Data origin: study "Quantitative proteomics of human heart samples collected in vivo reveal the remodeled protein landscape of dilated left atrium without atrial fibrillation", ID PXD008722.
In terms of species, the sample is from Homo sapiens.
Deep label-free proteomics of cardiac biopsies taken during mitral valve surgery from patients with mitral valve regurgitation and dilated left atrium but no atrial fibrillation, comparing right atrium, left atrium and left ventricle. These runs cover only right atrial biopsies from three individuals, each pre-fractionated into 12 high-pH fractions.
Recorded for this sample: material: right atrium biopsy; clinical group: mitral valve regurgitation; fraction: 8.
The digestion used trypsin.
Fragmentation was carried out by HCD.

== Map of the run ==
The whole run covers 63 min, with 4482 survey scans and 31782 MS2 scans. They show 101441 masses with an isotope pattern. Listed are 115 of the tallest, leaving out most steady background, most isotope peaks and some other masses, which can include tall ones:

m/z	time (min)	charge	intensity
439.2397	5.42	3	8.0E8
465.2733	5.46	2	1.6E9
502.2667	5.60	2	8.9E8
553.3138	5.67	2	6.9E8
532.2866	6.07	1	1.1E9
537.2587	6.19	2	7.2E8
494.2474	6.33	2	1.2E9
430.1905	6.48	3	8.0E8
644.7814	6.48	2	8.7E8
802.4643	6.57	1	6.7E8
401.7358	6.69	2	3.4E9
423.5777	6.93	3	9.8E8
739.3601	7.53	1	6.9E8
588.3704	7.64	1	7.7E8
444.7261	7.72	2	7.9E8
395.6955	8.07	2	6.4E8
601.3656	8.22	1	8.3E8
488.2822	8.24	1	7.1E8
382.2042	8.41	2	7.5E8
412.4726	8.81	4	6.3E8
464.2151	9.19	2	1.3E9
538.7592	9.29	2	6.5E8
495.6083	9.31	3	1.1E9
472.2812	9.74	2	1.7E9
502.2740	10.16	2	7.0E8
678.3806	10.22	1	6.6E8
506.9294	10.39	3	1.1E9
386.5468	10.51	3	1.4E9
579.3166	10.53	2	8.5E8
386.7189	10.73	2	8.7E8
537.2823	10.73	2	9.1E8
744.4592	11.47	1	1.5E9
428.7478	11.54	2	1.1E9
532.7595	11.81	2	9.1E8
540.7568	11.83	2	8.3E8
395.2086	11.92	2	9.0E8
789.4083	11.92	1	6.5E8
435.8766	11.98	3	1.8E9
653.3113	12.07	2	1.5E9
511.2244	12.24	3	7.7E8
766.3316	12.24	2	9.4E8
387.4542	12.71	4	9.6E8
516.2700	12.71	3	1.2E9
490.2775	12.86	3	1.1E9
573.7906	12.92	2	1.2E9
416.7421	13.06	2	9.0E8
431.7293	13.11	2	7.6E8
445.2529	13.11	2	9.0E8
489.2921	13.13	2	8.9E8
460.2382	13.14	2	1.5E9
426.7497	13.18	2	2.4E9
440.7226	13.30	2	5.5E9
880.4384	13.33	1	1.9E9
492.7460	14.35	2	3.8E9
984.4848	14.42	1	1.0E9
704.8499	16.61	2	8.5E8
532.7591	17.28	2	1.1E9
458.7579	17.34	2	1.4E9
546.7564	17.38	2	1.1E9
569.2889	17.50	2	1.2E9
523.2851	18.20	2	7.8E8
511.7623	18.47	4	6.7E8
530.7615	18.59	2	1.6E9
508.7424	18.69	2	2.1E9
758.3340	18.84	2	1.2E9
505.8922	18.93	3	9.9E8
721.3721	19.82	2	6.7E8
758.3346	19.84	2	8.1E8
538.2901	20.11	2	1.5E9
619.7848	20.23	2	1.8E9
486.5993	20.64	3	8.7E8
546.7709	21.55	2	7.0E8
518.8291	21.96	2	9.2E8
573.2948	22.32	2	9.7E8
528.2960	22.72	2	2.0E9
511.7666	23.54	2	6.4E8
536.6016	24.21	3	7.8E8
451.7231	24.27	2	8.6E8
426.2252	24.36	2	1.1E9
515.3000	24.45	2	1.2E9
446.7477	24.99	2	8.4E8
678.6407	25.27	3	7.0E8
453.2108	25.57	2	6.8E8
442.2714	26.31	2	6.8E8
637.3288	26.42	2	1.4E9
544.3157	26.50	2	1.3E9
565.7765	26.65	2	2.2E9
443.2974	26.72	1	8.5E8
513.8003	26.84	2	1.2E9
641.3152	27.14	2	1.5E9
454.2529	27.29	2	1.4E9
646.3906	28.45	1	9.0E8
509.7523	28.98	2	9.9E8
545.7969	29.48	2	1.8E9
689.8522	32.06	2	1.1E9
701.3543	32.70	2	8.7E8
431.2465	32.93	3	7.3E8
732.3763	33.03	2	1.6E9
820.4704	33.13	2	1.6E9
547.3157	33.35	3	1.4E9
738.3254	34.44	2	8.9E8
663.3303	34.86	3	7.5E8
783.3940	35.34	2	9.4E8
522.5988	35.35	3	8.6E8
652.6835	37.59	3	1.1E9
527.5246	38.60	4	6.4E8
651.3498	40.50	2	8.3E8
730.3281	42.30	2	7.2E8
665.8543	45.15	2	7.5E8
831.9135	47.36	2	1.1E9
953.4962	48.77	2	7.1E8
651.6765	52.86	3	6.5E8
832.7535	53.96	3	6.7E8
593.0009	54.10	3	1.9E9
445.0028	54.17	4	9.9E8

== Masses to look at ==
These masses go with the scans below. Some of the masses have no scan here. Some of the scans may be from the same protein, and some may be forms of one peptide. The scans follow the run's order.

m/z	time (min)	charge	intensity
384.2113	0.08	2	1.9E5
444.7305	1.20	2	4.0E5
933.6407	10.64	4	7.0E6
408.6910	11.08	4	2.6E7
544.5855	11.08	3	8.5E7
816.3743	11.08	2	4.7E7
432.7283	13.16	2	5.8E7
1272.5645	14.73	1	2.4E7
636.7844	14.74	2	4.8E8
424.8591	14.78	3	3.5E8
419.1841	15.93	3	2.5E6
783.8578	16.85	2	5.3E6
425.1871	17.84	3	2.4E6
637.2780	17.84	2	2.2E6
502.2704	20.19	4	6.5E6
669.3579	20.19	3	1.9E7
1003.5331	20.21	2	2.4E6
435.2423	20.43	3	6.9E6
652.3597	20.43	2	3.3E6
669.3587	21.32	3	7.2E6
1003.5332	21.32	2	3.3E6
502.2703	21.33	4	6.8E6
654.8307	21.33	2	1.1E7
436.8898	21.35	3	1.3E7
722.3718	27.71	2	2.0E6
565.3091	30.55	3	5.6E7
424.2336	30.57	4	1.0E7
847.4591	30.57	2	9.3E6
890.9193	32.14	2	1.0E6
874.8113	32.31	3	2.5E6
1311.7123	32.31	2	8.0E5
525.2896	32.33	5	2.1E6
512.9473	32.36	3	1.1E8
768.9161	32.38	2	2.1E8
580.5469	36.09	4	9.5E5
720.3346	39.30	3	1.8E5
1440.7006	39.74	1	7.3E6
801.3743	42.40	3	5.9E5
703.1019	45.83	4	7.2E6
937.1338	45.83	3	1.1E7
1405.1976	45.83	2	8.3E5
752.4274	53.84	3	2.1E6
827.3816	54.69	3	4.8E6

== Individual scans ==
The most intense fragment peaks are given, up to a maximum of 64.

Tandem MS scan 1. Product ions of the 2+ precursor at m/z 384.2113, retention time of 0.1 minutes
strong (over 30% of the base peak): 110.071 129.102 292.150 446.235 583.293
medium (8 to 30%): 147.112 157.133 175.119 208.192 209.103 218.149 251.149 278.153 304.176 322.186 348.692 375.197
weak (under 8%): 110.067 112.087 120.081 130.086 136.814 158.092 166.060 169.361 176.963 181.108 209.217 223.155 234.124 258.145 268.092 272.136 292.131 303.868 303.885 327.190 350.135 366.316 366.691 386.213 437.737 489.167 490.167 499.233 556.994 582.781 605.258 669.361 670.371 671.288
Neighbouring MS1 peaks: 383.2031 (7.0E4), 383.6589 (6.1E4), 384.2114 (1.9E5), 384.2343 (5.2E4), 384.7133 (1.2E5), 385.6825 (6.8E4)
Peak identities: {"110.071": "immonium H", "112.087": "immonium R-NH3", "157.133": "a2", "158.092": "y1-NH3", "175.119": "y1", "181.108": "int. HA-CO", "209.103": "int. HA", "223.155": "int. LH-CO", "251.149": "int. LH", "292.150": "y5²⁺", "304.176": "b3-H2O", "322.186": "b3", "348.692": "y6²⁺", "375.197": "y3", "446.235": "y4", "583.293": "y5"}
Interpretation: ALHAAER
Probability correct: 85%

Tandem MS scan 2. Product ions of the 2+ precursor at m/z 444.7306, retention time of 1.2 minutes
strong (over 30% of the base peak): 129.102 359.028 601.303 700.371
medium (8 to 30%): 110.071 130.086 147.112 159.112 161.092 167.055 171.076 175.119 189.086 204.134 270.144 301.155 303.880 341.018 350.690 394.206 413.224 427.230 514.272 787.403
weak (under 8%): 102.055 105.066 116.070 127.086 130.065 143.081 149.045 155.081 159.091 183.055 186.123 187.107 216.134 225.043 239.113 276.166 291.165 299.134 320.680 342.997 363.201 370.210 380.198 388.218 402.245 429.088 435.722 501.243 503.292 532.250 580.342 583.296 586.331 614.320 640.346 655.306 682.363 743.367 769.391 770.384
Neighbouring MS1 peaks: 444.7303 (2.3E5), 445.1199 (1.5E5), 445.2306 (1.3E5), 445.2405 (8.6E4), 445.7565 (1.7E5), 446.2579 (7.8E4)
Peak identities: {"110.071": "immonium H", "159.112": "int. SV-CO", "161.092": "a2", "171.076": "b2-H2O", "175.119": "y1", "187.107": "int. SV", "189.086": "b2", "239.113": "int. TH", "270.144": "b3-H2O", "276.166": "y2", "301.155": "y5²⁺", "350.690": "y6²⁺", "394.206": "y7²⁺", "413.224": "y3", "435.722": "prec-H2O²⁺", "514.272": "y4", "583.296": "y5-H2O", "601.303": "y5", "682.363": "y6-H2O", "700.371": "y6", "769.391": "y7-H2O", "770.384": "y7-NH3", "787.403": "y7"}
Interpretation: TSVSTHTR
Probability correct: 99%

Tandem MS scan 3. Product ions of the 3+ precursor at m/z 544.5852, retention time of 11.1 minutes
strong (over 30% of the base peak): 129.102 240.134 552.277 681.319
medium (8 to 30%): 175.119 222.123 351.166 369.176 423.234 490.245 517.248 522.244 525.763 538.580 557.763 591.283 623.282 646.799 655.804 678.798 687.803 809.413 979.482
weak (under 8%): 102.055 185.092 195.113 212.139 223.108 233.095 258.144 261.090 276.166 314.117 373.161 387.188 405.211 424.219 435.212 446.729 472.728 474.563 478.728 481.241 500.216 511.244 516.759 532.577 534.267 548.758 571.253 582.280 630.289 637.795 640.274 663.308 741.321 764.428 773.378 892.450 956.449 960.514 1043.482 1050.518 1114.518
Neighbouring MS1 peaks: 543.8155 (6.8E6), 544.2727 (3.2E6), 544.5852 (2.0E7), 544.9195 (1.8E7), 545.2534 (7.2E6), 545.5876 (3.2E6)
Peak identities: {"102.055": "a1", "175.119": "y1", "185.092": "b3-H2O²⁺", "233.095": "int. EM-CO", "240.134": "b2-H2O", "258.144": "b2", "261.090": "int. EM", "276.166": "y2", "369.176": "b3-H2O", "387.188": "b3", "405.211": "y6²⁺", "423.234": "y3", "446.729": "y7-CH4SO²⁺", "478.728": "y7²⁺", "490.245": "y8-CH4SO²⁺", "500.216": "b4-H2O", "522.244": "y8²⁺", "525.763": "y9-CH4SO²⁺", "534.267": "y4-H2O", "538.580": "prec-H2O³⁺", "548.758": "y9-H2O²⁺", "552.277": "y4", "557.763": "y9²⁺", "571.253": "b5-H2O", "591.283": "y10-CH4SO²⁺", "623.282": "y10²⁺", "655.804": "y11-CH4SO²⁺", "663.308": "y5-H2O", "678.798": "b11²⁺", "681.319": "y5", "687.803": "y11²⁺", "809.413": "y6", "892.450": "y7-CH4SO", "956.449": "y7", "979.482": "y8-CH4SO", "1043.482": "y8", "1050.518": "y9-CH4SO", "1114.518": "y9"}
Interpretation: EKEMASM[Oxidation]KEEFTR
Probability correct: 99%

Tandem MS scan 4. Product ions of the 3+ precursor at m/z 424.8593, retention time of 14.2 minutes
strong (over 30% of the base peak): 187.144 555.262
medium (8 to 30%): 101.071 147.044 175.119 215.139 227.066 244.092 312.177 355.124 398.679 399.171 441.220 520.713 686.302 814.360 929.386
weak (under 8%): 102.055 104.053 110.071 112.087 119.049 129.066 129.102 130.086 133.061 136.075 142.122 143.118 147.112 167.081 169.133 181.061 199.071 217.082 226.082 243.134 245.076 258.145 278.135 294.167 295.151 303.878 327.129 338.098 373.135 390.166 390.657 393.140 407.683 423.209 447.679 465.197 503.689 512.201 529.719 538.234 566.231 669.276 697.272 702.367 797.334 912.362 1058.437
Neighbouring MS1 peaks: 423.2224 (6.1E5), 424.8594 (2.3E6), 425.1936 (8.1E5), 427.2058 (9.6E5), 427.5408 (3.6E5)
Peak identities: {"101.071": "immonium Q", "102.055": "immonium E", "104.053": "immonium M", "110.071": "immonium H", "112.087": "immonium R-NH3", "175.119": "y1", "187.144": "a2", "215.139": "b2", "217.082": "int. ED-CO", "227.066": "int. ED-H2O", "243.134": "int. LE", "244.092": "int. DQ", "245.076": "int. ED", "278.135": "y4²⁺", "294.167": "y2-H2O", "295.151": "y2-NH3", "312.177": "y2", "355.124": "int. EDQ-H2O", "373.135": "int. EDQ", "398.679": "y6-H2O²⁺", "399.171": "y6-NH3²⁺", "407.683": "y6²⁺", "423.209": "y3-H2O", "441.220": "y3", "465.197": "y7²⁺", "520.713": "y8-H2O²⁺", "529.719": "y8²⁺", "538.234": "y4-NH3", "555.262": "y4", "669.276": "y5-NH3", "686.302": "y5", "797.334": "y6-NH3", "814.360": "y6", "912.362": "y7-NH3", "929.386": "y7", "1058.437": "y8"}
Interpretation: TLEDQMNEHR
Probability correct: 99%

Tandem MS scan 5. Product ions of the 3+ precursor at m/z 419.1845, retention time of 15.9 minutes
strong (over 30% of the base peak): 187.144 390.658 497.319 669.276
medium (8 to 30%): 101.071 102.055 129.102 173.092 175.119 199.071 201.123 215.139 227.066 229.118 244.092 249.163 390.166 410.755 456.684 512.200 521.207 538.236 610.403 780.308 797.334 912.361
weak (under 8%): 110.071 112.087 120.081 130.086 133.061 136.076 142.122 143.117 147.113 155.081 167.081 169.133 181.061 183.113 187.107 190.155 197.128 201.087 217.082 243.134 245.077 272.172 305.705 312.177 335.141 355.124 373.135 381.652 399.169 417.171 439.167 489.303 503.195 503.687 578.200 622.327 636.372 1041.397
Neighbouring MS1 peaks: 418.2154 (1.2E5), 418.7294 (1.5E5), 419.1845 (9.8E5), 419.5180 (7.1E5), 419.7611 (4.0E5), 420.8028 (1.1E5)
Relative to scan 4, the neutral mass is about 17.02 Da lighter. Recurring here: that scan's b2, y1 and y2. Moved by the same mass, divided by the ion's charge: scan 4's y4 to 538.236, y5 to 669.276, y6 to 797.334, y6²⁺ to 399.169, y7 to 912.361.
Peak identities: {"101.071": "immonium Q", "102.055": "immonium E", "110.071": "immonium H", "112.087": "immonium R-NH3", "175.119": "y1", "187.144": "a2", "197.128": "b2-H2O", "199.071": "int. N[Ammonia-loss]E-CO", "215.139": "b2", "217.082": "int. ED-CO", "227.066": "int. N[Ammonia-loss]E", "243.134": "int. LE", "244.092": "int. DQ", "245.077": "int. ED", "312.177": "y2", "335.141": "y5²⁺", "355.124": "int. EDQ-H2O", "373.135": "int. EDQ", "390.166": "y6-H2O²⁺", "390.658": "y6-NH3²⁺", "399.169": "y6²⁺", "456.684": "y7²⁺", "512.200": "y8-H2O²⁺", "521.207": "y8²⁺", "538.236": "y4", "669.276": "y5", "780.308": "y6-NH3", "797.334": "y6", "912.361": "y7", "1041.397": "y8"}
Interpretation: TLEDQMN[Ammonia-loss]EHR
Probability correct: 75%

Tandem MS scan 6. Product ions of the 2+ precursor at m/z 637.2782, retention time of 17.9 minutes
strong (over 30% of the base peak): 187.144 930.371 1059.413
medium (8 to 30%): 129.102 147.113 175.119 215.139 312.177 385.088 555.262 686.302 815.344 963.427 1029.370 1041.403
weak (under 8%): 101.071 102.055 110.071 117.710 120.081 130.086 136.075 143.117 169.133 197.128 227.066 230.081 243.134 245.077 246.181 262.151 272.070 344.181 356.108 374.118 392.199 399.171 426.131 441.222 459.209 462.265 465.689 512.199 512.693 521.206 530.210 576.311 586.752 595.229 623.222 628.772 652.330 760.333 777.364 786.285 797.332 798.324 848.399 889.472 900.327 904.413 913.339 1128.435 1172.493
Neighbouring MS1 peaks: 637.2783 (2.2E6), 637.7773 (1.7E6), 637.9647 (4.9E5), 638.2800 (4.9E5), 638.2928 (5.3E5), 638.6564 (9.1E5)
Against scan 4, this peptide measures about 0.99 Da heavier. Recurring here: that scan's b2, y1, y2, y3, y4 and y5. Shifted by that mass, divided by the ion's charge: that scan's y6 to 815.344, y7 to 930.371, y7²⁺ to 465.689, y8 to 1059.413, y8²⁺ to 530.210.
Peak identities: {"102.055": "immonium E", "110.071": "immonium H", "175.119": "y1", "187.144": "a2", "197.128": "b2-H2O", "215.139": "b2", "227.066": "int. ED-H2O", "243.134": "int. LE", "245.077": "int. ED", "312.177": "y2", "344.181": "b3", "356.108": "int. EDQ[Deamidated]-H2O", "374.118": "int. EDQ[Deamidated]", "399.171": "y6-H2O²⁺", "441.222": "y3", "459.209": "b4", "465.689": "y7²⁺", "521.206": "y8-H2O²⁺", "530.210": "y8²⁺", "555.262": "y4", "586.752": "y9²⁺", "686.302": "y5", "797.332": "y6-H2O", "798.324": "y6-NH3", "815.344": "y6", "913.339": "y7-NH3", "930.371": "y7", "1041.403": "y8-H2O", "1059.413": "y8", "1172.493": "y9"}
Interpretation: TLEDQ[Deamidated]MNEHR
Probability correct: 99%

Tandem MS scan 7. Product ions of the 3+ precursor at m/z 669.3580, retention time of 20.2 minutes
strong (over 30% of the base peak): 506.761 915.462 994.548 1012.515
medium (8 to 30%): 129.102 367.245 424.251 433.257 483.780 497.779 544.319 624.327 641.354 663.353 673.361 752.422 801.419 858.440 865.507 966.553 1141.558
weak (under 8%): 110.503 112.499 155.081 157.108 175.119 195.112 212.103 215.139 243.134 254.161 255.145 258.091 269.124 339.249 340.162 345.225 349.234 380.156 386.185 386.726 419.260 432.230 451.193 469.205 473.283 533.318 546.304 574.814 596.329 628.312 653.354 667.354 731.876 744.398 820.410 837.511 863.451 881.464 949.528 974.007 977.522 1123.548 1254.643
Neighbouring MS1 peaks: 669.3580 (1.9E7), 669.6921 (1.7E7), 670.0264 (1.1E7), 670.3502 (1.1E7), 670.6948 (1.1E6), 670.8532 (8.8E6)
Peak identities: {"155.081": "int. PG", "157.108": "y1-H2O", "175.119": "y1", "212.103": "int. PGG", "215.139": "int. LE-CO", "243.134": "int. LE", "254.161": "b2", "258.091": "int. PC[Carbamidomethyl]", "269.124": "int. PGGG", "339.249": "a3", "340.162": "int. PGGGA", "345.225": "y3", "349.234": "b3-H2O", "367.245": "b3", "386.185": "int. PC[Carbamidomethyl]K", "424.251": "b7-H2O²⁺", "433.257": "b7²⁺", "469.205": "int. PGGGAE", "473.283": "y4", "497.779": "b8²⁺", "506.761": "y11²⁺", "544.319": "y5", "546.304": "b9²⁺", "574.814": "b10²⁺", "596.329": "a5", "624.327": "b5", "628.312": "int. PC[Carbamidomethyl]KLE", "663.353": "prec-H2O³⁺", "667.354": "b13²⁺", "673.361": "y6", "731.876": "b14²⁺", "744.398": "y7", "752.422": "b6", "801.419": "y8", "820.410": "y16²⁺", "837.511": "a7", "858.440": "y9", "865.507": "b7", "915.462": "y10", "966.553": "a8", "977.522": "b8-NH3", "994.548": "b8", "1012.515": "y11", "1123.548": "y12-H2O", "1141.558": "y12", "1254.643": "y13"}
Interpretation: RPIPC[Carbamidomethyl]KLEPGGGAEAQAVR
Probability correct: 99%

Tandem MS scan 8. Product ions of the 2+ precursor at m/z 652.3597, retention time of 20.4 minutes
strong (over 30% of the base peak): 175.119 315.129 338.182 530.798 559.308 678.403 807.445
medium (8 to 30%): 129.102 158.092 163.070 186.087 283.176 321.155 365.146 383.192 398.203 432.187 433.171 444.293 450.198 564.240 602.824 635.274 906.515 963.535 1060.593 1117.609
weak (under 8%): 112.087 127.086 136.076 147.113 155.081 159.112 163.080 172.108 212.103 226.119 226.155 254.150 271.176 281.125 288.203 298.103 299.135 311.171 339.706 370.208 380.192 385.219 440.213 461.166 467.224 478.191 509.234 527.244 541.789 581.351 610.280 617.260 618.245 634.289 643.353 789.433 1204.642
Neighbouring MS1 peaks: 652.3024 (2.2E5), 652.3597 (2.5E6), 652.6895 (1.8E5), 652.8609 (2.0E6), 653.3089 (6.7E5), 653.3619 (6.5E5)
Peak identities: {"112.087": "immonium R-NH3", "127.086": "int. GP-CO", "155.081": "int. GP", "158.092": "y1-NH3", "159.112": "a2", "175.119": "y1", "212.103": "int. GPG", "226.119": "b3-H2O", "254.150": "int. PGV", "271.176": "y2-NH3", "288.203": "y2", "299.135": "int. SGPG", "311.171": "int. GPGV", "339.706": "y6²⁺", "370.208": "a5", "380.192": "b5-H2O", "383.192": "int. PGVE", "398.203": "b5", "444.293": "y4", "530.798": "y10²⁺", "559.308": "y11²⁺", "581.351": "y5", "602.824": "y12²⁺", "643.353": "prec-H2O²⁺", "678.403": "y6", "789.433": "y7-H2O", "807.445": "y7", "906.515": "y8", "963.535": "y9", "1060.593": "y10", "1117.609": "y11", "1204.642": "y12"}
Interpretation: VSGPGVEPHGVLR
Probability correct: 99%

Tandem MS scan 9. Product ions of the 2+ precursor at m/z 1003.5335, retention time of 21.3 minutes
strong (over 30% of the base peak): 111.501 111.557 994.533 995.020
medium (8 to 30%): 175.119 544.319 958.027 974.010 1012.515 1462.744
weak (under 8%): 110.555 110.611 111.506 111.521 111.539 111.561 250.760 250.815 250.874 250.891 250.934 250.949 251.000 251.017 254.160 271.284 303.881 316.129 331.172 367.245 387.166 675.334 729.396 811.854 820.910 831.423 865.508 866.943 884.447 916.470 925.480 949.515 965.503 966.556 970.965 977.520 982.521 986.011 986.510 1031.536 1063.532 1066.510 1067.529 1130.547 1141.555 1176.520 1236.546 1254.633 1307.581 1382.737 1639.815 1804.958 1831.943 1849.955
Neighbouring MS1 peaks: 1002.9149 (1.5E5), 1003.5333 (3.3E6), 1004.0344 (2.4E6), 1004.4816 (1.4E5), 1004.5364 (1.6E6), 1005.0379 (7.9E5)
Same neutral mass as scan 7, in a different charge state. Shared peaks include that scan's b2, b3, b7, y1, y5, y11, y12 and y13.
Peak identities: {"175.119": "y1", "254.160": "b2", "367.245": "b3", "544.319": "y5", "831.423": "b16²⁺", "865.508": "b7", "866.943": "b17²⁺", "916.470": "b18²⁺", "925.480": "y18²⁺", "977.520": "b8-NH3", "995.020": "prec-NH3²⁺", "1012.515": "y11", "1141.555": "y12", "1254.633": "y13", "1382.737": "y14", "1462.744": "b14", "1639.815": "y16", "1831.943": "b18", "1849.955": "y18"}
Interpretation: RPIPC[Carbamidomethyl]KLEPGGGAEAQAVR
Probability correct: 99%

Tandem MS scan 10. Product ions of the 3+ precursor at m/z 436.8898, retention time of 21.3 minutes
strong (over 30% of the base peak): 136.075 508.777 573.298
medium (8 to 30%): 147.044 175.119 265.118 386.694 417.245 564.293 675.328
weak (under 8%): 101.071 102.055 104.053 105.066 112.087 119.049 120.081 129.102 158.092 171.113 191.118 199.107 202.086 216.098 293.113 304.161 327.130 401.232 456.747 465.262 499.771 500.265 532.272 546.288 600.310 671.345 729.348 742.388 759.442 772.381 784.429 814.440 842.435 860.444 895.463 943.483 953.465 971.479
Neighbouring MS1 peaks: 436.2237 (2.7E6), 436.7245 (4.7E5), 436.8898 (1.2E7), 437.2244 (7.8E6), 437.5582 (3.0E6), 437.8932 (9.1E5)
Peak identities: {"101.071": "immonium Q", "102.055": "immonium E", "112.087": "immonium R-NH3", "136.075": "immonium Y", "158.092": "y1-NH3", "175.119": "y1", "216.098": "int. SQ", "265.118": "a2", "293.113": "b2", "304.161": "y2", "401.232": "y6²⁺", "417.245": "y3", "456.747": "y7-NH3²⁺", "465.262": "y7²⁺", "499.771": "y8-H2O²⁺", "500.265": "y8-NH3²⁺", "508.777": "y8²⁺", "532.272": "y4", "564.293": "y9-H2O²⁺", "573.298": "y9²⁺", "671.345": "y5-NH3", "784.429": "y6-NH3"}
Interpretation: YESQLRDLER
Probability correct: 99%

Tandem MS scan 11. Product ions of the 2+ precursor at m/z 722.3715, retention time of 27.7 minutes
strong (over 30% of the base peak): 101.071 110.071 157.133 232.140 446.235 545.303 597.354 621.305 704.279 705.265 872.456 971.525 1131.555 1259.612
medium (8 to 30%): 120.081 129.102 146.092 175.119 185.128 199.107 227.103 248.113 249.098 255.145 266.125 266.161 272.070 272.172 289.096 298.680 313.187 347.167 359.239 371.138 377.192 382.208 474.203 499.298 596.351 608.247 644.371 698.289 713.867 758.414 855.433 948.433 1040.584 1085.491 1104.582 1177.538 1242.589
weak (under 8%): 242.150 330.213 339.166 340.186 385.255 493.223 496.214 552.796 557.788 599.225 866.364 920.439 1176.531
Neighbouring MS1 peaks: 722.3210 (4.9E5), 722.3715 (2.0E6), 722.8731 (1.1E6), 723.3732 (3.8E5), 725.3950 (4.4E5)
Peak identities: {"101.071": "immonium Q", "157.133": "a2", "175.119": "y1", "185.128": "b2", "232.140": "y2", "242.150": "int. IQ", "289.096": "int. QC[Carbamidomethyl]", "313.187": "b3", "347.167": "y3", "446.235": "y4", "545.303": "y5", "621.305": "y11-H2O²⁺", "644.371": "y6", "758.414": "y7", "855.433": "y8-NH3", "872.456": "y8", "971.525": "y9", "1131.555": "y10", "1242.589": "y11-NH3", "1259.612": "y11"}
Interpretation: AIQC[Carbamidomethyl]VNNVVVDGR
Probability correct: 99%

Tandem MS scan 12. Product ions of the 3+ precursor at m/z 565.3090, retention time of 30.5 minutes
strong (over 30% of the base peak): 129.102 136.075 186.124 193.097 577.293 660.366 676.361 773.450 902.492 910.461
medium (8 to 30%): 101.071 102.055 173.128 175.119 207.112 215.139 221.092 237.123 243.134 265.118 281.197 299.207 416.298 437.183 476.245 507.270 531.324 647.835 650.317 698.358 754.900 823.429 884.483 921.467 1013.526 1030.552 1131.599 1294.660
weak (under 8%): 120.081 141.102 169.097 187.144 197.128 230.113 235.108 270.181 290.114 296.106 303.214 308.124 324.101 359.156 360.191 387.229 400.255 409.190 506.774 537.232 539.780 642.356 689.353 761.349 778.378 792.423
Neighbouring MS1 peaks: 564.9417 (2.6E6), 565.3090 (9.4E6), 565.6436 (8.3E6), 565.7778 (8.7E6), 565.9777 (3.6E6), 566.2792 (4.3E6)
Peak identities: {"101.071": "immonium Q", "102.055": "immonium E", "136.075": "immonium Y", "141.102": "b3-H2O²⁺", "169.097": "b2-NH3", "175.119": "y1", "186.124": "b2", "187.144": "int. LT-CO", "197.128": "int. LT-H2O", "215.139": "int. LT", "230.113": "int. TQ", "237.123": "int. TY-CO", "243.134": "int. Q[Deamidated]L", "265.118": "int. TY", "281.197": "b3-H2O", "299.207": "b3", "303.214": "y2", "359.156": "int. TQQ[Deamidated]", "387.229": "y6²⁺", "400.255": "b4", "416.298": "y3", "506.774": "y8-H2O²⁺", "507.270": "y8-NH3²⁺", "531.324": "y4", "642.356": "y5-H2O", "647.835": "y10²⁺", "660.366": "y5", "689.353": "y11-H2O²⁺", "698.358": "y11²⁺", "754.900": "y12²⁺", "773.450": "y6", "792.423": "b7", "884.483": "y7-H2O", "902.492": "y7", "921.467": "b8", "1013.526": "y8-NH3", "1030.552": "y8", "1131.599": "y9", "1294.660": "y10"}
Interpretation: GKLTYTQQ[Deamidated]LEDLKR
Probability correct: 99%

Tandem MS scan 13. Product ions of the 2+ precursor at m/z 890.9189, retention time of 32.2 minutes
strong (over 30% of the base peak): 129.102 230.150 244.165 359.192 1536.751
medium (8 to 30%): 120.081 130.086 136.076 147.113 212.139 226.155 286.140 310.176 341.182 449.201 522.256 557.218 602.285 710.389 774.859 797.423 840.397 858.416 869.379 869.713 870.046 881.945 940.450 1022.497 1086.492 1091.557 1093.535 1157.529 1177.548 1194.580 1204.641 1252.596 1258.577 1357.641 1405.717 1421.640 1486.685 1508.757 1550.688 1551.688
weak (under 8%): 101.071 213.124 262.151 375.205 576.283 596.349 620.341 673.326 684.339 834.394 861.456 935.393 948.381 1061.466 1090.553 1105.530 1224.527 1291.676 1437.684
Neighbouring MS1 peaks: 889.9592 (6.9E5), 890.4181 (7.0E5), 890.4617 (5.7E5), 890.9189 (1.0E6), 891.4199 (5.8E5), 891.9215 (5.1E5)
Peak identities: {"129.102": "y1-H2O", "130.086": "y1-NH3", "136.076": "immonium Y", "147.113": "y1", "212.139": "b2-H2O", "213.124": "b2-NH3", "230.150": "b2", "310.176": "y2", "341.182": "b3-H2O", "359.192": "b3", "522.256": "b4", "620.341": "y5-CH4SO", "684.339": "y5", "797.423": "y6", "858.416": "prec-CH4SO²⁺", "1022.497": "y8-CH4SO", "1086.492": "y8", "1093.535": "y9-CH4SO", "1157.529": "y9", "1194.580": "y10-CH4SO", "1258.577": "y10", "1357.641": "y11-CH4SO", "1421.640": "y11", "1486.685": "y12-CH4SO", "1550.688": "y12", "1551.688": "y12 isotope"}
Interpretation: TKEYTAC[Carbamidomethyl]ELM[Oxidation]NIYK via the M+1 peak
Probability correct: 99%

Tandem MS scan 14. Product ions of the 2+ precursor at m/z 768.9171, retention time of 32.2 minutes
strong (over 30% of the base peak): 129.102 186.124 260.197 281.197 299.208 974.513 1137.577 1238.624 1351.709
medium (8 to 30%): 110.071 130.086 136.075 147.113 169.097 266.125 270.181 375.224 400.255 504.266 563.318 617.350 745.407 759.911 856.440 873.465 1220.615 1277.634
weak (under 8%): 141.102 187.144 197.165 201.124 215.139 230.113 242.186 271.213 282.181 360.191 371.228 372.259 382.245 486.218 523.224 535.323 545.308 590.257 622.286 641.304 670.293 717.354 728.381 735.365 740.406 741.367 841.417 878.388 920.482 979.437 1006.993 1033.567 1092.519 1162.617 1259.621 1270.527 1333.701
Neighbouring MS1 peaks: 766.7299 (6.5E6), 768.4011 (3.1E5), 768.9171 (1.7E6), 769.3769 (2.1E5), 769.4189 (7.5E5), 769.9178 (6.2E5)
Relative to scan 12, this peptide measures about 157.09 Da lighter. Recurring here: that scan's b2, b3 and b4. Shifted by that mass: that scan's y7 to 745.407 (y6 here), y8 to 873.465 (y7 here), y9 to 974.513 (y8 here), y10 to 1137.577 (y9 here).
Peak identities: {"129.102": "y1-H2O", "130.086": "y1-NH3", "136.075": "immonium Y", "147.113": "y1", "169.097": "b2-NH3", "186.124": "b2", "187.144": "int. LT-CO", "215.139": "int. LT", "230.113": "int. TQ", "242.186": "y2-H2O", "260.197": "y2", "271.213": "a3", "281.197": "b3-H2O", "282.181": "b3-NH3", "299.208": "b3", "372.259": "a4", "375.224": "y3", "382.245": "b4-H2O", "400.255": "b4", "486.218": "int. QLED", "504.266": "y4", "535.323": "a5", "545.308": "b5-H2O", "563.318": "b5", "617.350": "y5", "728.381": "y6-NH3", "740.406": "y12²⁺", "745.407": "y6", "759.911": "prec-H2O²⁺", "856.440": "y7-NH3", "873.465": "y7", "920.482": "b8", "974.513": "y8", "1033.567": "b9", "1137.577": "y9", "1162.617": "b10", "1220.615": "y10-H2O", "1238.624": "y10", "1259.621": "b11-H2O", "1277.634": "b11", "1333.701": "y11-H2O", "1351.709": "y11"}
Interpretation: GKLTYTQQLEDLK
Probability correct: 99%

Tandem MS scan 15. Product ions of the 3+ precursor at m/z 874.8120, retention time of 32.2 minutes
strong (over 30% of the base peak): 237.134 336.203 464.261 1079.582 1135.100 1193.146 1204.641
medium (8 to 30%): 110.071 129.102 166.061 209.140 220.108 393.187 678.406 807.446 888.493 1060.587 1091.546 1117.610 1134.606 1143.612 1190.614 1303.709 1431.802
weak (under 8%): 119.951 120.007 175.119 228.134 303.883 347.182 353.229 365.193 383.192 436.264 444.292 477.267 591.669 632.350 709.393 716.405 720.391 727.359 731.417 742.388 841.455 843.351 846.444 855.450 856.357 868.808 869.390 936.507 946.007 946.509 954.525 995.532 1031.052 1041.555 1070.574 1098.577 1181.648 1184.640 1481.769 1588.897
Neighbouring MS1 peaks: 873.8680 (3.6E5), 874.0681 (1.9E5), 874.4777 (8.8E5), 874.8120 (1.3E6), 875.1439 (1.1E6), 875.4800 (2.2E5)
Peak identities: {"110.071": "immonium H", "175.119": "y1", "209.140": "a2", "228.134": "int. VQ", "237.134": "b2", "336.203": "b3", "365.193": "int. HVQ", "383.192": "int. PAVD", "436.264": "a4", "444.292": "y4", "464.261": "b4", "632.350": "b6", "678.406": "y6", "709.393": "b14²⁺", "716.405": "y14²⁺", "731.417": "b7", "807.446": "y7", "841.455": "y25³⁺", "846.444": "b8", "868.808": "prec-NH3³⁺", "888.493": "y18²⁺", "946.007": "y19²⁺", "946.509": "y9-NH3", "995.532": "y20²⁺", "1031.052": "y21²⁺", "1060.587": "y10", "1070.574": "y22-H2O²⁺", "1079.582": "y22²⁺", "1091.546": "b11", "1117.610": "y11", "1134.606": "y23-H2O²⁺", "1135.100": "y23-NH3²⁺", "1143.612": "y23²⁺", "1184.640": "y24-NH3²⁺", "1190.614": "b12", "1193.146": "y24²⁺", "1204.641": "y12", "1303.709": "y13", "1431.802": "y14"}
Interpretation: VHVQPAVDTSGVKVSGPGVEPHGVLR via the M+1 peak
Probability correct: 99%

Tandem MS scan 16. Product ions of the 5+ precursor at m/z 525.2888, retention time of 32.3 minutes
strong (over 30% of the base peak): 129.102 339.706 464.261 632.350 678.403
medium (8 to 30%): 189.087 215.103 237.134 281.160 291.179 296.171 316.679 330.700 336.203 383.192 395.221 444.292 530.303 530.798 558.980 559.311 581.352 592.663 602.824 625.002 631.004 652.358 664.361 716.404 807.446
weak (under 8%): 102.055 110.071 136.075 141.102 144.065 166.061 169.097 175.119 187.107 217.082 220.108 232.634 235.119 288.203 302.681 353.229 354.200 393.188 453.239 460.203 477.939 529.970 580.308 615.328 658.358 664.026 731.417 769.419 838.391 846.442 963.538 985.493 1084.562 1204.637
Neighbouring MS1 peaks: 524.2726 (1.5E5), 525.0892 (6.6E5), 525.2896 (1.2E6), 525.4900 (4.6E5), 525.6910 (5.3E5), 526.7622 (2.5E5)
Peak identities: {"102.055": "immonium E", "110.071": "immonium H", "141.102": "int. PA-CO", "169.097": "int. PA", "175.119": "y1", "187.107": "int. VS", "189.087": "int. TS", "215.103": "int. VD", "217.082": "int. DT", "232.634": "b4²⁺", "235.119": "int. PH", "237.134": "b2", "281.160": "b5²⁺", "288.203": "y2", "291.179": "y5²⁺", "316.679": "b6²⁺", "336.203": "b3", "339.706": "y6²⁺", "354.200": "y10³⁺", "383.192": "int. PAVD", "395.221": "y7-H2O²⁺", "444.292": "y4", "464.261": "b4", "477.939": "y14³⁺", "529.970": "y16³⁺", "530.303": "y16³⁺ isotope", "530.798": "y10²⁺", "558.980": "y17³⁺", "559.311": "y11²⁺", "581.352": "y5", "592.663": "y18³⁺", "602.824": "y12²⁺", "615.328": "b6-NH3", "631.004": "y19³⁺", "632.350": "b6", "652.358": "y13²⁺", "664.026": "y20³⁺", "664.361": "y20³⁺ isotope", "678.403": "y6", "716.404": "y14²⁺", "731.417": "b7", "807.446": "y7", "846.442": "b8", "963.538": "y9", "1204.637": "y12"}
Interpretation: VHVQPAVDTSGVKVSGPGVEPHGVLR via the M+1 peak
Probability correct: 99%

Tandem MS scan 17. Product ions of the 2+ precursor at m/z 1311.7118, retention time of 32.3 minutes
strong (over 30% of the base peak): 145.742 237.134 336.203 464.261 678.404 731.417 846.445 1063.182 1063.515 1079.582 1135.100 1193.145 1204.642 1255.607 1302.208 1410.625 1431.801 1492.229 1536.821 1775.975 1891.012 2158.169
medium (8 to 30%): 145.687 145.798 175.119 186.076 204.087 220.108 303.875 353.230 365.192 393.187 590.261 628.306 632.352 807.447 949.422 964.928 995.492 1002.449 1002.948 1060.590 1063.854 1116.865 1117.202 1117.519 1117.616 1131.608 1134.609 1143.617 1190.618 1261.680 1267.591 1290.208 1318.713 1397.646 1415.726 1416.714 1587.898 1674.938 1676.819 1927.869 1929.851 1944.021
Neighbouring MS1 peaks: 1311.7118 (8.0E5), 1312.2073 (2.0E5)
Peak identities: {"175.119": "y1", "237.134": "b2", "336.203": "b3", "365.192": "int. HVQ", "464.261": "b4", "632.352": "b6", "678.404": "y6", "731.417": "b7", "807.447": "y7", "846.445": "b8", "1060.590": "y10", "1079.582": "y22²⁺", "1117.616": "y11", "1134.609": "y23-H2O²⁺", "1135.100": "y23-NH3²⁺", "1143.617": "y23²⁺", "1190.618": "b12", "1193.145": "y24²⁺", "1204.642": "y12", "1261.680": "y25²⁺", "1302.208": "prec-H2O²⁺", "1318.713": "b13", "1431.801": "y14", "1587.898": "y16", "1674.938": "y17", "1775.975": "y18", "1891.012": "y19", "1944.021": "b20", "2158.169": "y22"}
Interpretation: VHVQPAVDTSGVKVSGPGVEPHGVLR via the M+1 peak
Probability correct: 99%

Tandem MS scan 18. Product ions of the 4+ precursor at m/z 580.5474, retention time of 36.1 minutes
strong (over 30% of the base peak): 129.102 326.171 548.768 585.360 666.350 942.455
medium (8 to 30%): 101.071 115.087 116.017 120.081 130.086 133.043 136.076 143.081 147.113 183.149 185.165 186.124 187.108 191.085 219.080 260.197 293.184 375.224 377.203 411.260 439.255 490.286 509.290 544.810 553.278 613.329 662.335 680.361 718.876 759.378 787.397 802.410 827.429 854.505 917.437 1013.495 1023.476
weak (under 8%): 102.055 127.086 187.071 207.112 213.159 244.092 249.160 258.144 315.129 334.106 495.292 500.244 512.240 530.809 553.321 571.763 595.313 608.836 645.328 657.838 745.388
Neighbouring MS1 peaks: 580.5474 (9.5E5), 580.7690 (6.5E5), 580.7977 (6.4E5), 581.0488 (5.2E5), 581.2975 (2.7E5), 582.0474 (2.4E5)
Peak identities: {"101.071": "immonium Q", "115.087": "a2", "129.102": "y1-H2O", "130.086": "y1-NH3", "133.043": "immonium C(cam)", "136.076": "immonium Y", "143.081": "b2", "147.113": "y1", "186.124": "int. GK", "187.071": "int. DA", "244.092": "int. QD", "260.197": "y2", "293.184": "y5²⁺", "315.129": "int. AQD", "326.171": "int. PID", "375.224": "y3", "439.255": "int. PIDI", "500.244": "b6", "509.290": "b10²⁺", "544.810": "b11²⁺", "585.360": "y5", "595.313": "b7-H2O", "608.836": "b12²⁺", "613.329": "b7", "657.838": "b13-NH3²⁺", "666.350": "b13²⁺", "745.388": "y6", "759.378": "b15²⁺", "802.410": "y7", "854.505": "b9", "917.437": "y8"}
Interpretation: AAGKGDLKLYAQDADGC[Carbamidomethyl]PIDIK
Probability correct: 99%

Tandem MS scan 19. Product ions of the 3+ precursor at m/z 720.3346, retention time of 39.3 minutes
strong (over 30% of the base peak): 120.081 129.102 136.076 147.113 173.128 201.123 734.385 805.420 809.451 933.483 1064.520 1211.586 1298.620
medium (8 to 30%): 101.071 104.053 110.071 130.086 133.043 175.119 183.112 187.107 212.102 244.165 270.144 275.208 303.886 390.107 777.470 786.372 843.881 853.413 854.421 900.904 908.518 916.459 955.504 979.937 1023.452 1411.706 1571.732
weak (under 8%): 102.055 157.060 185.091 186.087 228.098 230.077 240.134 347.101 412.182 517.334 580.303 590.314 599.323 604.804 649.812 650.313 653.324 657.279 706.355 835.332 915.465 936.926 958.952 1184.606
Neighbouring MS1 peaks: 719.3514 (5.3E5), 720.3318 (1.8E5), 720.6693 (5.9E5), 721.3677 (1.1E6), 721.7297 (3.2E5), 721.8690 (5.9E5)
Peak identities: {"101.071": "immonium Q", "102.055": "immonium E", "104.053": "immonium M", "120.081": "immonium F", "129.102": "y1-H2O", "130.086": "y1-NH3", "133.043": "immonium C(cam)", "147.113": "y1", "173.128": "a2", "183.112": "b2-H2O", "186.087": "int. AN", "201.123": "b2", "230.077": "int. ND", "270.144": "b3-H2O", "275.208": "y2", "347.101": "int. GC[Carbamidomethyl]E", "390.107": "int. NDC[Carbamidomethyl]", "517.334": "y4", "649.812": "y11²⁺", "650.313": "y11²⁺ isotope", "706.355": "y12²⁺", "734.385": "y6", "786.372": "y13²⁺", "805.420": "y7", "843.881": "y14²⁺", "900.904": "y15²⁺", "915.465": "y8-H2O", "916.459": "y8-NH3", "933.483": "y8", "979.937": "y17²⁺", "1023.452": "y18²⁺", "1064.520": "y9", "1211.586": "y10", "1298.620": "y11", "1411.706": "y12", "1571.732": "y13"}
Interpretation: ISSANDC[Carbamidomethyl]ISFMQAGC[Carbamidomethyl]ELKK
Probability correct: 99%

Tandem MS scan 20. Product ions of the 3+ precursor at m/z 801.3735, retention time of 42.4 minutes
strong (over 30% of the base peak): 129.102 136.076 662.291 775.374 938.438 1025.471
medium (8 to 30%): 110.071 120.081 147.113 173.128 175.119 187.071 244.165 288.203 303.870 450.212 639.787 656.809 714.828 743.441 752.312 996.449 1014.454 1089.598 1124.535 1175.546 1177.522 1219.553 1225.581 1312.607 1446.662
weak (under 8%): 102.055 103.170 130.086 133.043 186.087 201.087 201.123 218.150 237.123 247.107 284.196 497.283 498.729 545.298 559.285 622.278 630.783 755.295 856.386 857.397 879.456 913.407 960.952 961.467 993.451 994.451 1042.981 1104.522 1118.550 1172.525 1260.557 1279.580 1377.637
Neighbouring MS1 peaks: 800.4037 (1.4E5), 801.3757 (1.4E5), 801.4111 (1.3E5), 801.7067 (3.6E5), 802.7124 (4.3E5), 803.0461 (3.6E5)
Peak identities: {"136.076": "immonium Y", "173.128": "int. TV-CO", "175.119": "y1", "186.087": "b2", "201.123": "int. TV", "450.212": "y4", "498.729": "b10-H2O²⁺", "630.783": "b12-H2O²⁺", "639.787": "b12²⁺", "662.291": "y6", "775.374": "y7", "856.386": "b8", "857.397": "b8 isotope", "913.407": "b9", "938.438": "y8", "996.449": "b10-H2O", "1014.454": "b10", "1025.471": "y9", "1124.535": "y10", "1177.522": "b11", "1225.581": "y11", "1260.557": "b12-H2O", "1377.637": "b13", "1446.662": "b14-H2O"}
Interpretation: ANIRDNGDGTYTVSYLPDMSGR
Probability correct: 99%

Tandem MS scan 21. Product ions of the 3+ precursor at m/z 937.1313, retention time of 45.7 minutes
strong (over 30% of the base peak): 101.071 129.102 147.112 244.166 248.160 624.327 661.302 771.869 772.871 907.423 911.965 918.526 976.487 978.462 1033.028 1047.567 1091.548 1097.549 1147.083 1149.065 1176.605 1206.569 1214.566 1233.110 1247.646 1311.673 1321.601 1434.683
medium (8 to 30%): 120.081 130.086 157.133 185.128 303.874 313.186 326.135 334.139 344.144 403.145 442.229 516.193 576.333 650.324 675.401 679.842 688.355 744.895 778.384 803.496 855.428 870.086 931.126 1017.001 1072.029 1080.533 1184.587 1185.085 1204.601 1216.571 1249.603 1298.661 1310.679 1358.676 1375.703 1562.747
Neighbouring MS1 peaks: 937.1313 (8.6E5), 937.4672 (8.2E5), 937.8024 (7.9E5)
Peak identities: {"101.071": "immonium Q", "129.102": "y1-H2O", "130.086": "y1-NH3", "147.112": "y1", "157.133": "a2", "185.128": "b2", "248.160": "y2", "313.186": "b3", "344.144": "int. LDD", "442.229": "b4", "576.333": "y5", "624.327": "y11²⁺", "650.324": "b6", "661.302": "b12²⁺", "675.401": "y6", "679.842": "y12-NH3²⁺", "688.355": "y12²⁺", "744.895": "y13²⁺", "772.871": "b14-H2O²⁺", "778.384": "b7", "803.496": "y7", "907.423": "b8", "918.526": "y8", "931.126": "prec-H2O³⁺", "978.462": "b9", "1047.567": "y9", "1072.029": "y19-NH3²⁺", "1080.533": "y19²⁺", "1091.548": "b10", "1149.065": "y20²⁺", "1176.605": "y10", "1184.587": "y21²⁺", "1185.085": "y21²⁺ isotope", "1206.569": "b11", "1216.571": "b22-NH3²⁺", "1247.646": "y11", "1321.601": "b12", "1358.676": "y12-NH3", "1375.703": "y12", "1434.683": "b13", "1562.747": "b14"}
Interpretation: ALQEAHQQ[Deamidated]ALDDLQAEEDKVNTLTK
Probability correct: 95%

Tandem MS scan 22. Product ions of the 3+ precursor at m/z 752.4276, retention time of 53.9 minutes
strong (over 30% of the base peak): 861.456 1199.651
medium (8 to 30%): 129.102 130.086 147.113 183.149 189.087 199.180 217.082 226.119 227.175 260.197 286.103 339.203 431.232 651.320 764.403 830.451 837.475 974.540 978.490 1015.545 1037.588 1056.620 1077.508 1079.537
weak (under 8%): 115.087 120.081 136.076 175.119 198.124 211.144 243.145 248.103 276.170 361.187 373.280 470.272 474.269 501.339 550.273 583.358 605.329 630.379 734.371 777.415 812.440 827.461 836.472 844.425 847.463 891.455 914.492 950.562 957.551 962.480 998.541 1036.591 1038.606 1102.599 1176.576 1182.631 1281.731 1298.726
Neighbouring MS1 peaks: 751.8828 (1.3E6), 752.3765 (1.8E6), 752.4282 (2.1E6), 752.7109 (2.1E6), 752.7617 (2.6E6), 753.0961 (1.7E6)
Peak identities: {"120.081": "immonium F", "175.119": "y1", "183.149": "int. LP-CO", "198.124": "int. PQ-CO", "199.180": "a2", "211.144": "int. LP", "226.119": "int. PQ", "227.175": "b2", "243.145": "int. NK", "248.103": "int. GW[Trp->Kynurenin]", "339.203": "int. PQL", "361.187": "int. LGW[Trp->Kynurenin]", "431.232": "y7²⁺", "470.272": "b8-H2O²⁺", "474.269": "b4", "550.273": "y4", "651.320": "y5", "764.403": "y6", "844.425": "y7-NH3", "861.456": "y7", "957.551": "b8", "974.540": "y8", "1038.606": "b9-H2O", "1056.620": "b9", "1102.599": "y9", "1182.631": "y10-NH3", "1199.651": "y10", "1281.731": "b11", "1298.726": "y11"}
Interpretation: LLGW[Trp->Kynurenin]IQNKVPQLPITNFNR
Probability correct: 65%

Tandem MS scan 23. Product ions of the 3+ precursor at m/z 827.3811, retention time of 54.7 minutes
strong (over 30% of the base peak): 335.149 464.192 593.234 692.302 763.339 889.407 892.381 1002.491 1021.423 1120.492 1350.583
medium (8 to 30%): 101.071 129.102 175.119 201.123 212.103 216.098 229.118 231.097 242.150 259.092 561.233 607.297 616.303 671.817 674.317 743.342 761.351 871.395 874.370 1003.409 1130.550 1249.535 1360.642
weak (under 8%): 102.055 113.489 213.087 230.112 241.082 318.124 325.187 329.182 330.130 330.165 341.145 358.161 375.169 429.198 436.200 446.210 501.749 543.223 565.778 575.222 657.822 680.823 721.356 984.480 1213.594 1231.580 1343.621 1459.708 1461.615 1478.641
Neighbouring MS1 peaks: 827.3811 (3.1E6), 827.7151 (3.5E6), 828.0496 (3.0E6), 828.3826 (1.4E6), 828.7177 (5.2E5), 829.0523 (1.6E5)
Peak identities: {"101.071": "immonium Q", "102.055": "immonium E", "175.119": "y1", "201.123": "int. LS", "212.103": "int. QT-H2O", "213.087": "int. TE-H2O", "216.098": "int. SQ", "229.118": "int. DL", "230.112": "int. QT", "231.097": "int. TE", "241.082": "int. EE-H2O", "242.150": "int. QL", "259.092": "int. EE", "318.124": "y2-NH3", "329.182": "int. LSQ", "330.130": "int. EEA", "330.165": "int. TEV", "335.149": "y2", "358.161": "int. EVE", "375.169": "b3", "429.198": "int. VEEA", "436.200": "b8-H2O²⁺", "446.210": "b4", "464.192": "y3", "501.749": "b9²⁺", "543.223": "b5-H2O", "561.233": "b5", "565.778": "b10²⁺", "575.222": "y4-H2O", "593.234": "y4", "607.297": "b11-H2O²⁺", "616.303": "b11²⁺", "671.817": "b12-H2O²⁺", "674.317": "b6", "680.823": "b12²⁺", "692.302": "y5", "721.356": "b13-H2O²⁺", "743.342": "b7-H2O", "761.351": "b7", "763.339": "y6", "871.395": "b8-H2O", "874.370": "y7-H2O", "889.407": "b8", "892.381": "y7", "984.480": "b9-H2O", "1002.491": "b9", "1003.409": "y8-H2O", "1021.423": "y8", "1120.492": "y9", "1130.550": "b10", "1213.594": "b11-H2O", "1249.535": "y10", "1343.621": "b12-NH3", "1350.583": "y11", "1360.642": "b12", "1459.708": "b13", "1461.615": "y12-NH3", "1478.641": "y12"}
Interpretation: KMDADLSQLQTEVEEAVQ[Deamidated]EC[Carbamidomethyl]R
Probability correct: 99%

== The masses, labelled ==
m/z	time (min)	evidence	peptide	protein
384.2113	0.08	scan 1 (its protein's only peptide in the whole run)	ALHAAER	MPDZ (rests on one peptide)
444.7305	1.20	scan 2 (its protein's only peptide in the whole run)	TSVSTHTR	FAM169A (rests on one peptide)
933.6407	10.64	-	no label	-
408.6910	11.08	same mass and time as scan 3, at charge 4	EKEMASM[Oxidation]KEEFTR	MYH7
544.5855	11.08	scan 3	EKEMASM[Oxidation]KEEFTR	MYH7
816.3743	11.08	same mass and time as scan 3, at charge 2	EKEMASM[Oxidation]KEEFTR	MYH7
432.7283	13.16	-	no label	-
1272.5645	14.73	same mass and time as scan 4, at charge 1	TLEDQMNEHR	MYH7
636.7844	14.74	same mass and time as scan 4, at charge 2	TLEDQMNEHR	MYH7
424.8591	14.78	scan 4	TLEDQMNEHR	MYH7
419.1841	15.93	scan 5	TLEDQMN[Ammonia-loss]EHR (uncertain)	MYH7, if the peptide is right
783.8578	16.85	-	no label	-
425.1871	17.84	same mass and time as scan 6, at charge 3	TLEDQ[Deamidated]MNEHR	MYH7
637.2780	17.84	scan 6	TLEDQ[Deamidated]MNEHR	MYH7
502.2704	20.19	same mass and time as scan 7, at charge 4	RPIPC[Carbamidomethyl]KLEPGGGAEAQAVR	FLNC
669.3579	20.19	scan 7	RPIPC[Carbamidomethyl]KLEPGGGAEAQAVR	FLNC
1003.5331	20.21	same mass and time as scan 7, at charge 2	RPIPC[Carbamidomethyl]KLEPGGGAEAQAVR	FLNC
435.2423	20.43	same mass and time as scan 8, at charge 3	VSGPGVEPHGVLR	FLNC
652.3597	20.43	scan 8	VSGPGVEPHGVLR	FLNC
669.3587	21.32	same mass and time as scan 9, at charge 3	RPIPC[Carbamidomethyl]KLEPGGGAEAQAVR	FLNC
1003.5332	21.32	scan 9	RPIPC[Carbamidomethyl]KLEPGGGAEAQAVR	FLNC
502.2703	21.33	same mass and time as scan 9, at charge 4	RPIPC[Carbamidomethyl]KLEPGGGAEAQAVR	FLNC
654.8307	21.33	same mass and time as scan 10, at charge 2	YESQLRDLER	PFDN6
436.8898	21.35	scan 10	YESQLRDLER	PFDN6
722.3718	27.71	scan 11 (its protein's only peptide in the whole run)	AIQC[Carbamidomethyl]VNNVVVDGR	CNOT4 (rests on one peptide)
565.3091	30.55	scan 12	GKLTYTQQ[Deamidated]LEDLKR	MYH7
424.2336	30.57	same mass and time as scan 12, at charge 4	GKLTYTQQ[Deamidated]LEDLKR	MYH7
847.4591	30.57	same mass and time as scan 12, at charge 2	GKLTYTQQ[Deamidated]LEDLKR	MYH7
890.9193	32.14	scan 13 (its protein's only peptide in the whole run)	TKEYTAC[Carbamidomethyl]ELM[Oxidation]NIYK via the M+1 peak	FARSB (rests on one peptide)
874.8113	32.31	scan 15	VHVQPAVDTSGVKVSGPGVEPHGVLR via the M+1 peak	FLNC
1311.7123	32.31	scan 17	VHVQPAVDTSGVKVSGPGVEPHGVLR via the M+1 peak	FLNC
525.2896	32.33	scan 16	VHVQPAVDTSGVKVSGPGVEPHGVLR via the M+1 peak	FLNC
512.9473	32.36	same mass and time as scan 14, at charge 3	GKLTYTQQLEDLK	MYH7
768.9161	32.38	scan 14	GKLTYTQQLEDLK	MYH7
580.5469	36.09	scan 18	AAGKGDLKLYAQDADGC[Carbamidomethyl]PIDIK	FLNC
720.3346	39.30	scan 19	ISSANDC[Carbamidomethyl]ISFMQAGC[Carbamidomethyl]ELKK	PLCL1
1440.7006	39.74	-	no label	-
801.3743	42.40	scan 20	ANIRDNGDGTYTVSYLPDMSGR	FLNC
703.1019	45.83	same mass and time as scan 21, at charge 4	ALQEAHQQ[Deamidated]ALDDLQAEEDKVNTLTK	MYH7
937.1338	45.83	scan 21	ALQEAHQQ[Deamidated]ALDDLQAEEDKVNTLTK	MYH7
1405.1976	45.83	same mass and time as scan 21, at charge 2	ALQEAHQQ[Deamidated]ALDDLQAEEDKVNTLTK	MYH7
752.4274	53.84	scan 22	LLGW[Trp->Kynurenin]IQNKVPQLPITNFNR (uncertain)	FLNC, if the peptide is right
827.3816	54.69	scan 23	KMDADLSQLQTEVEEAVQ[Deamidated]EC[Carbamidomethyl]R	MYH7

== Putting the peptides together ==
- Scans 3, 4, 6, 12, 14, 21 and 23: 6 peptides of Myosin-7 (MYH7, P12883). These scans cover residues 846-858, 998-1022, 1251-1260, 1304-1317 and 1729-1749 of its 1935 residues. Scan 5 may belong here too.
- Scans 7, 8, 9, 15, 16, 17, 18 and 20: 5 peptides of Filamin-C (FLNC, Q14315). These scans cover residues 696-717, 1009-1027, 1242-1267 and 1588-1609 of its 2725 residues. Scan 22 may belong here too.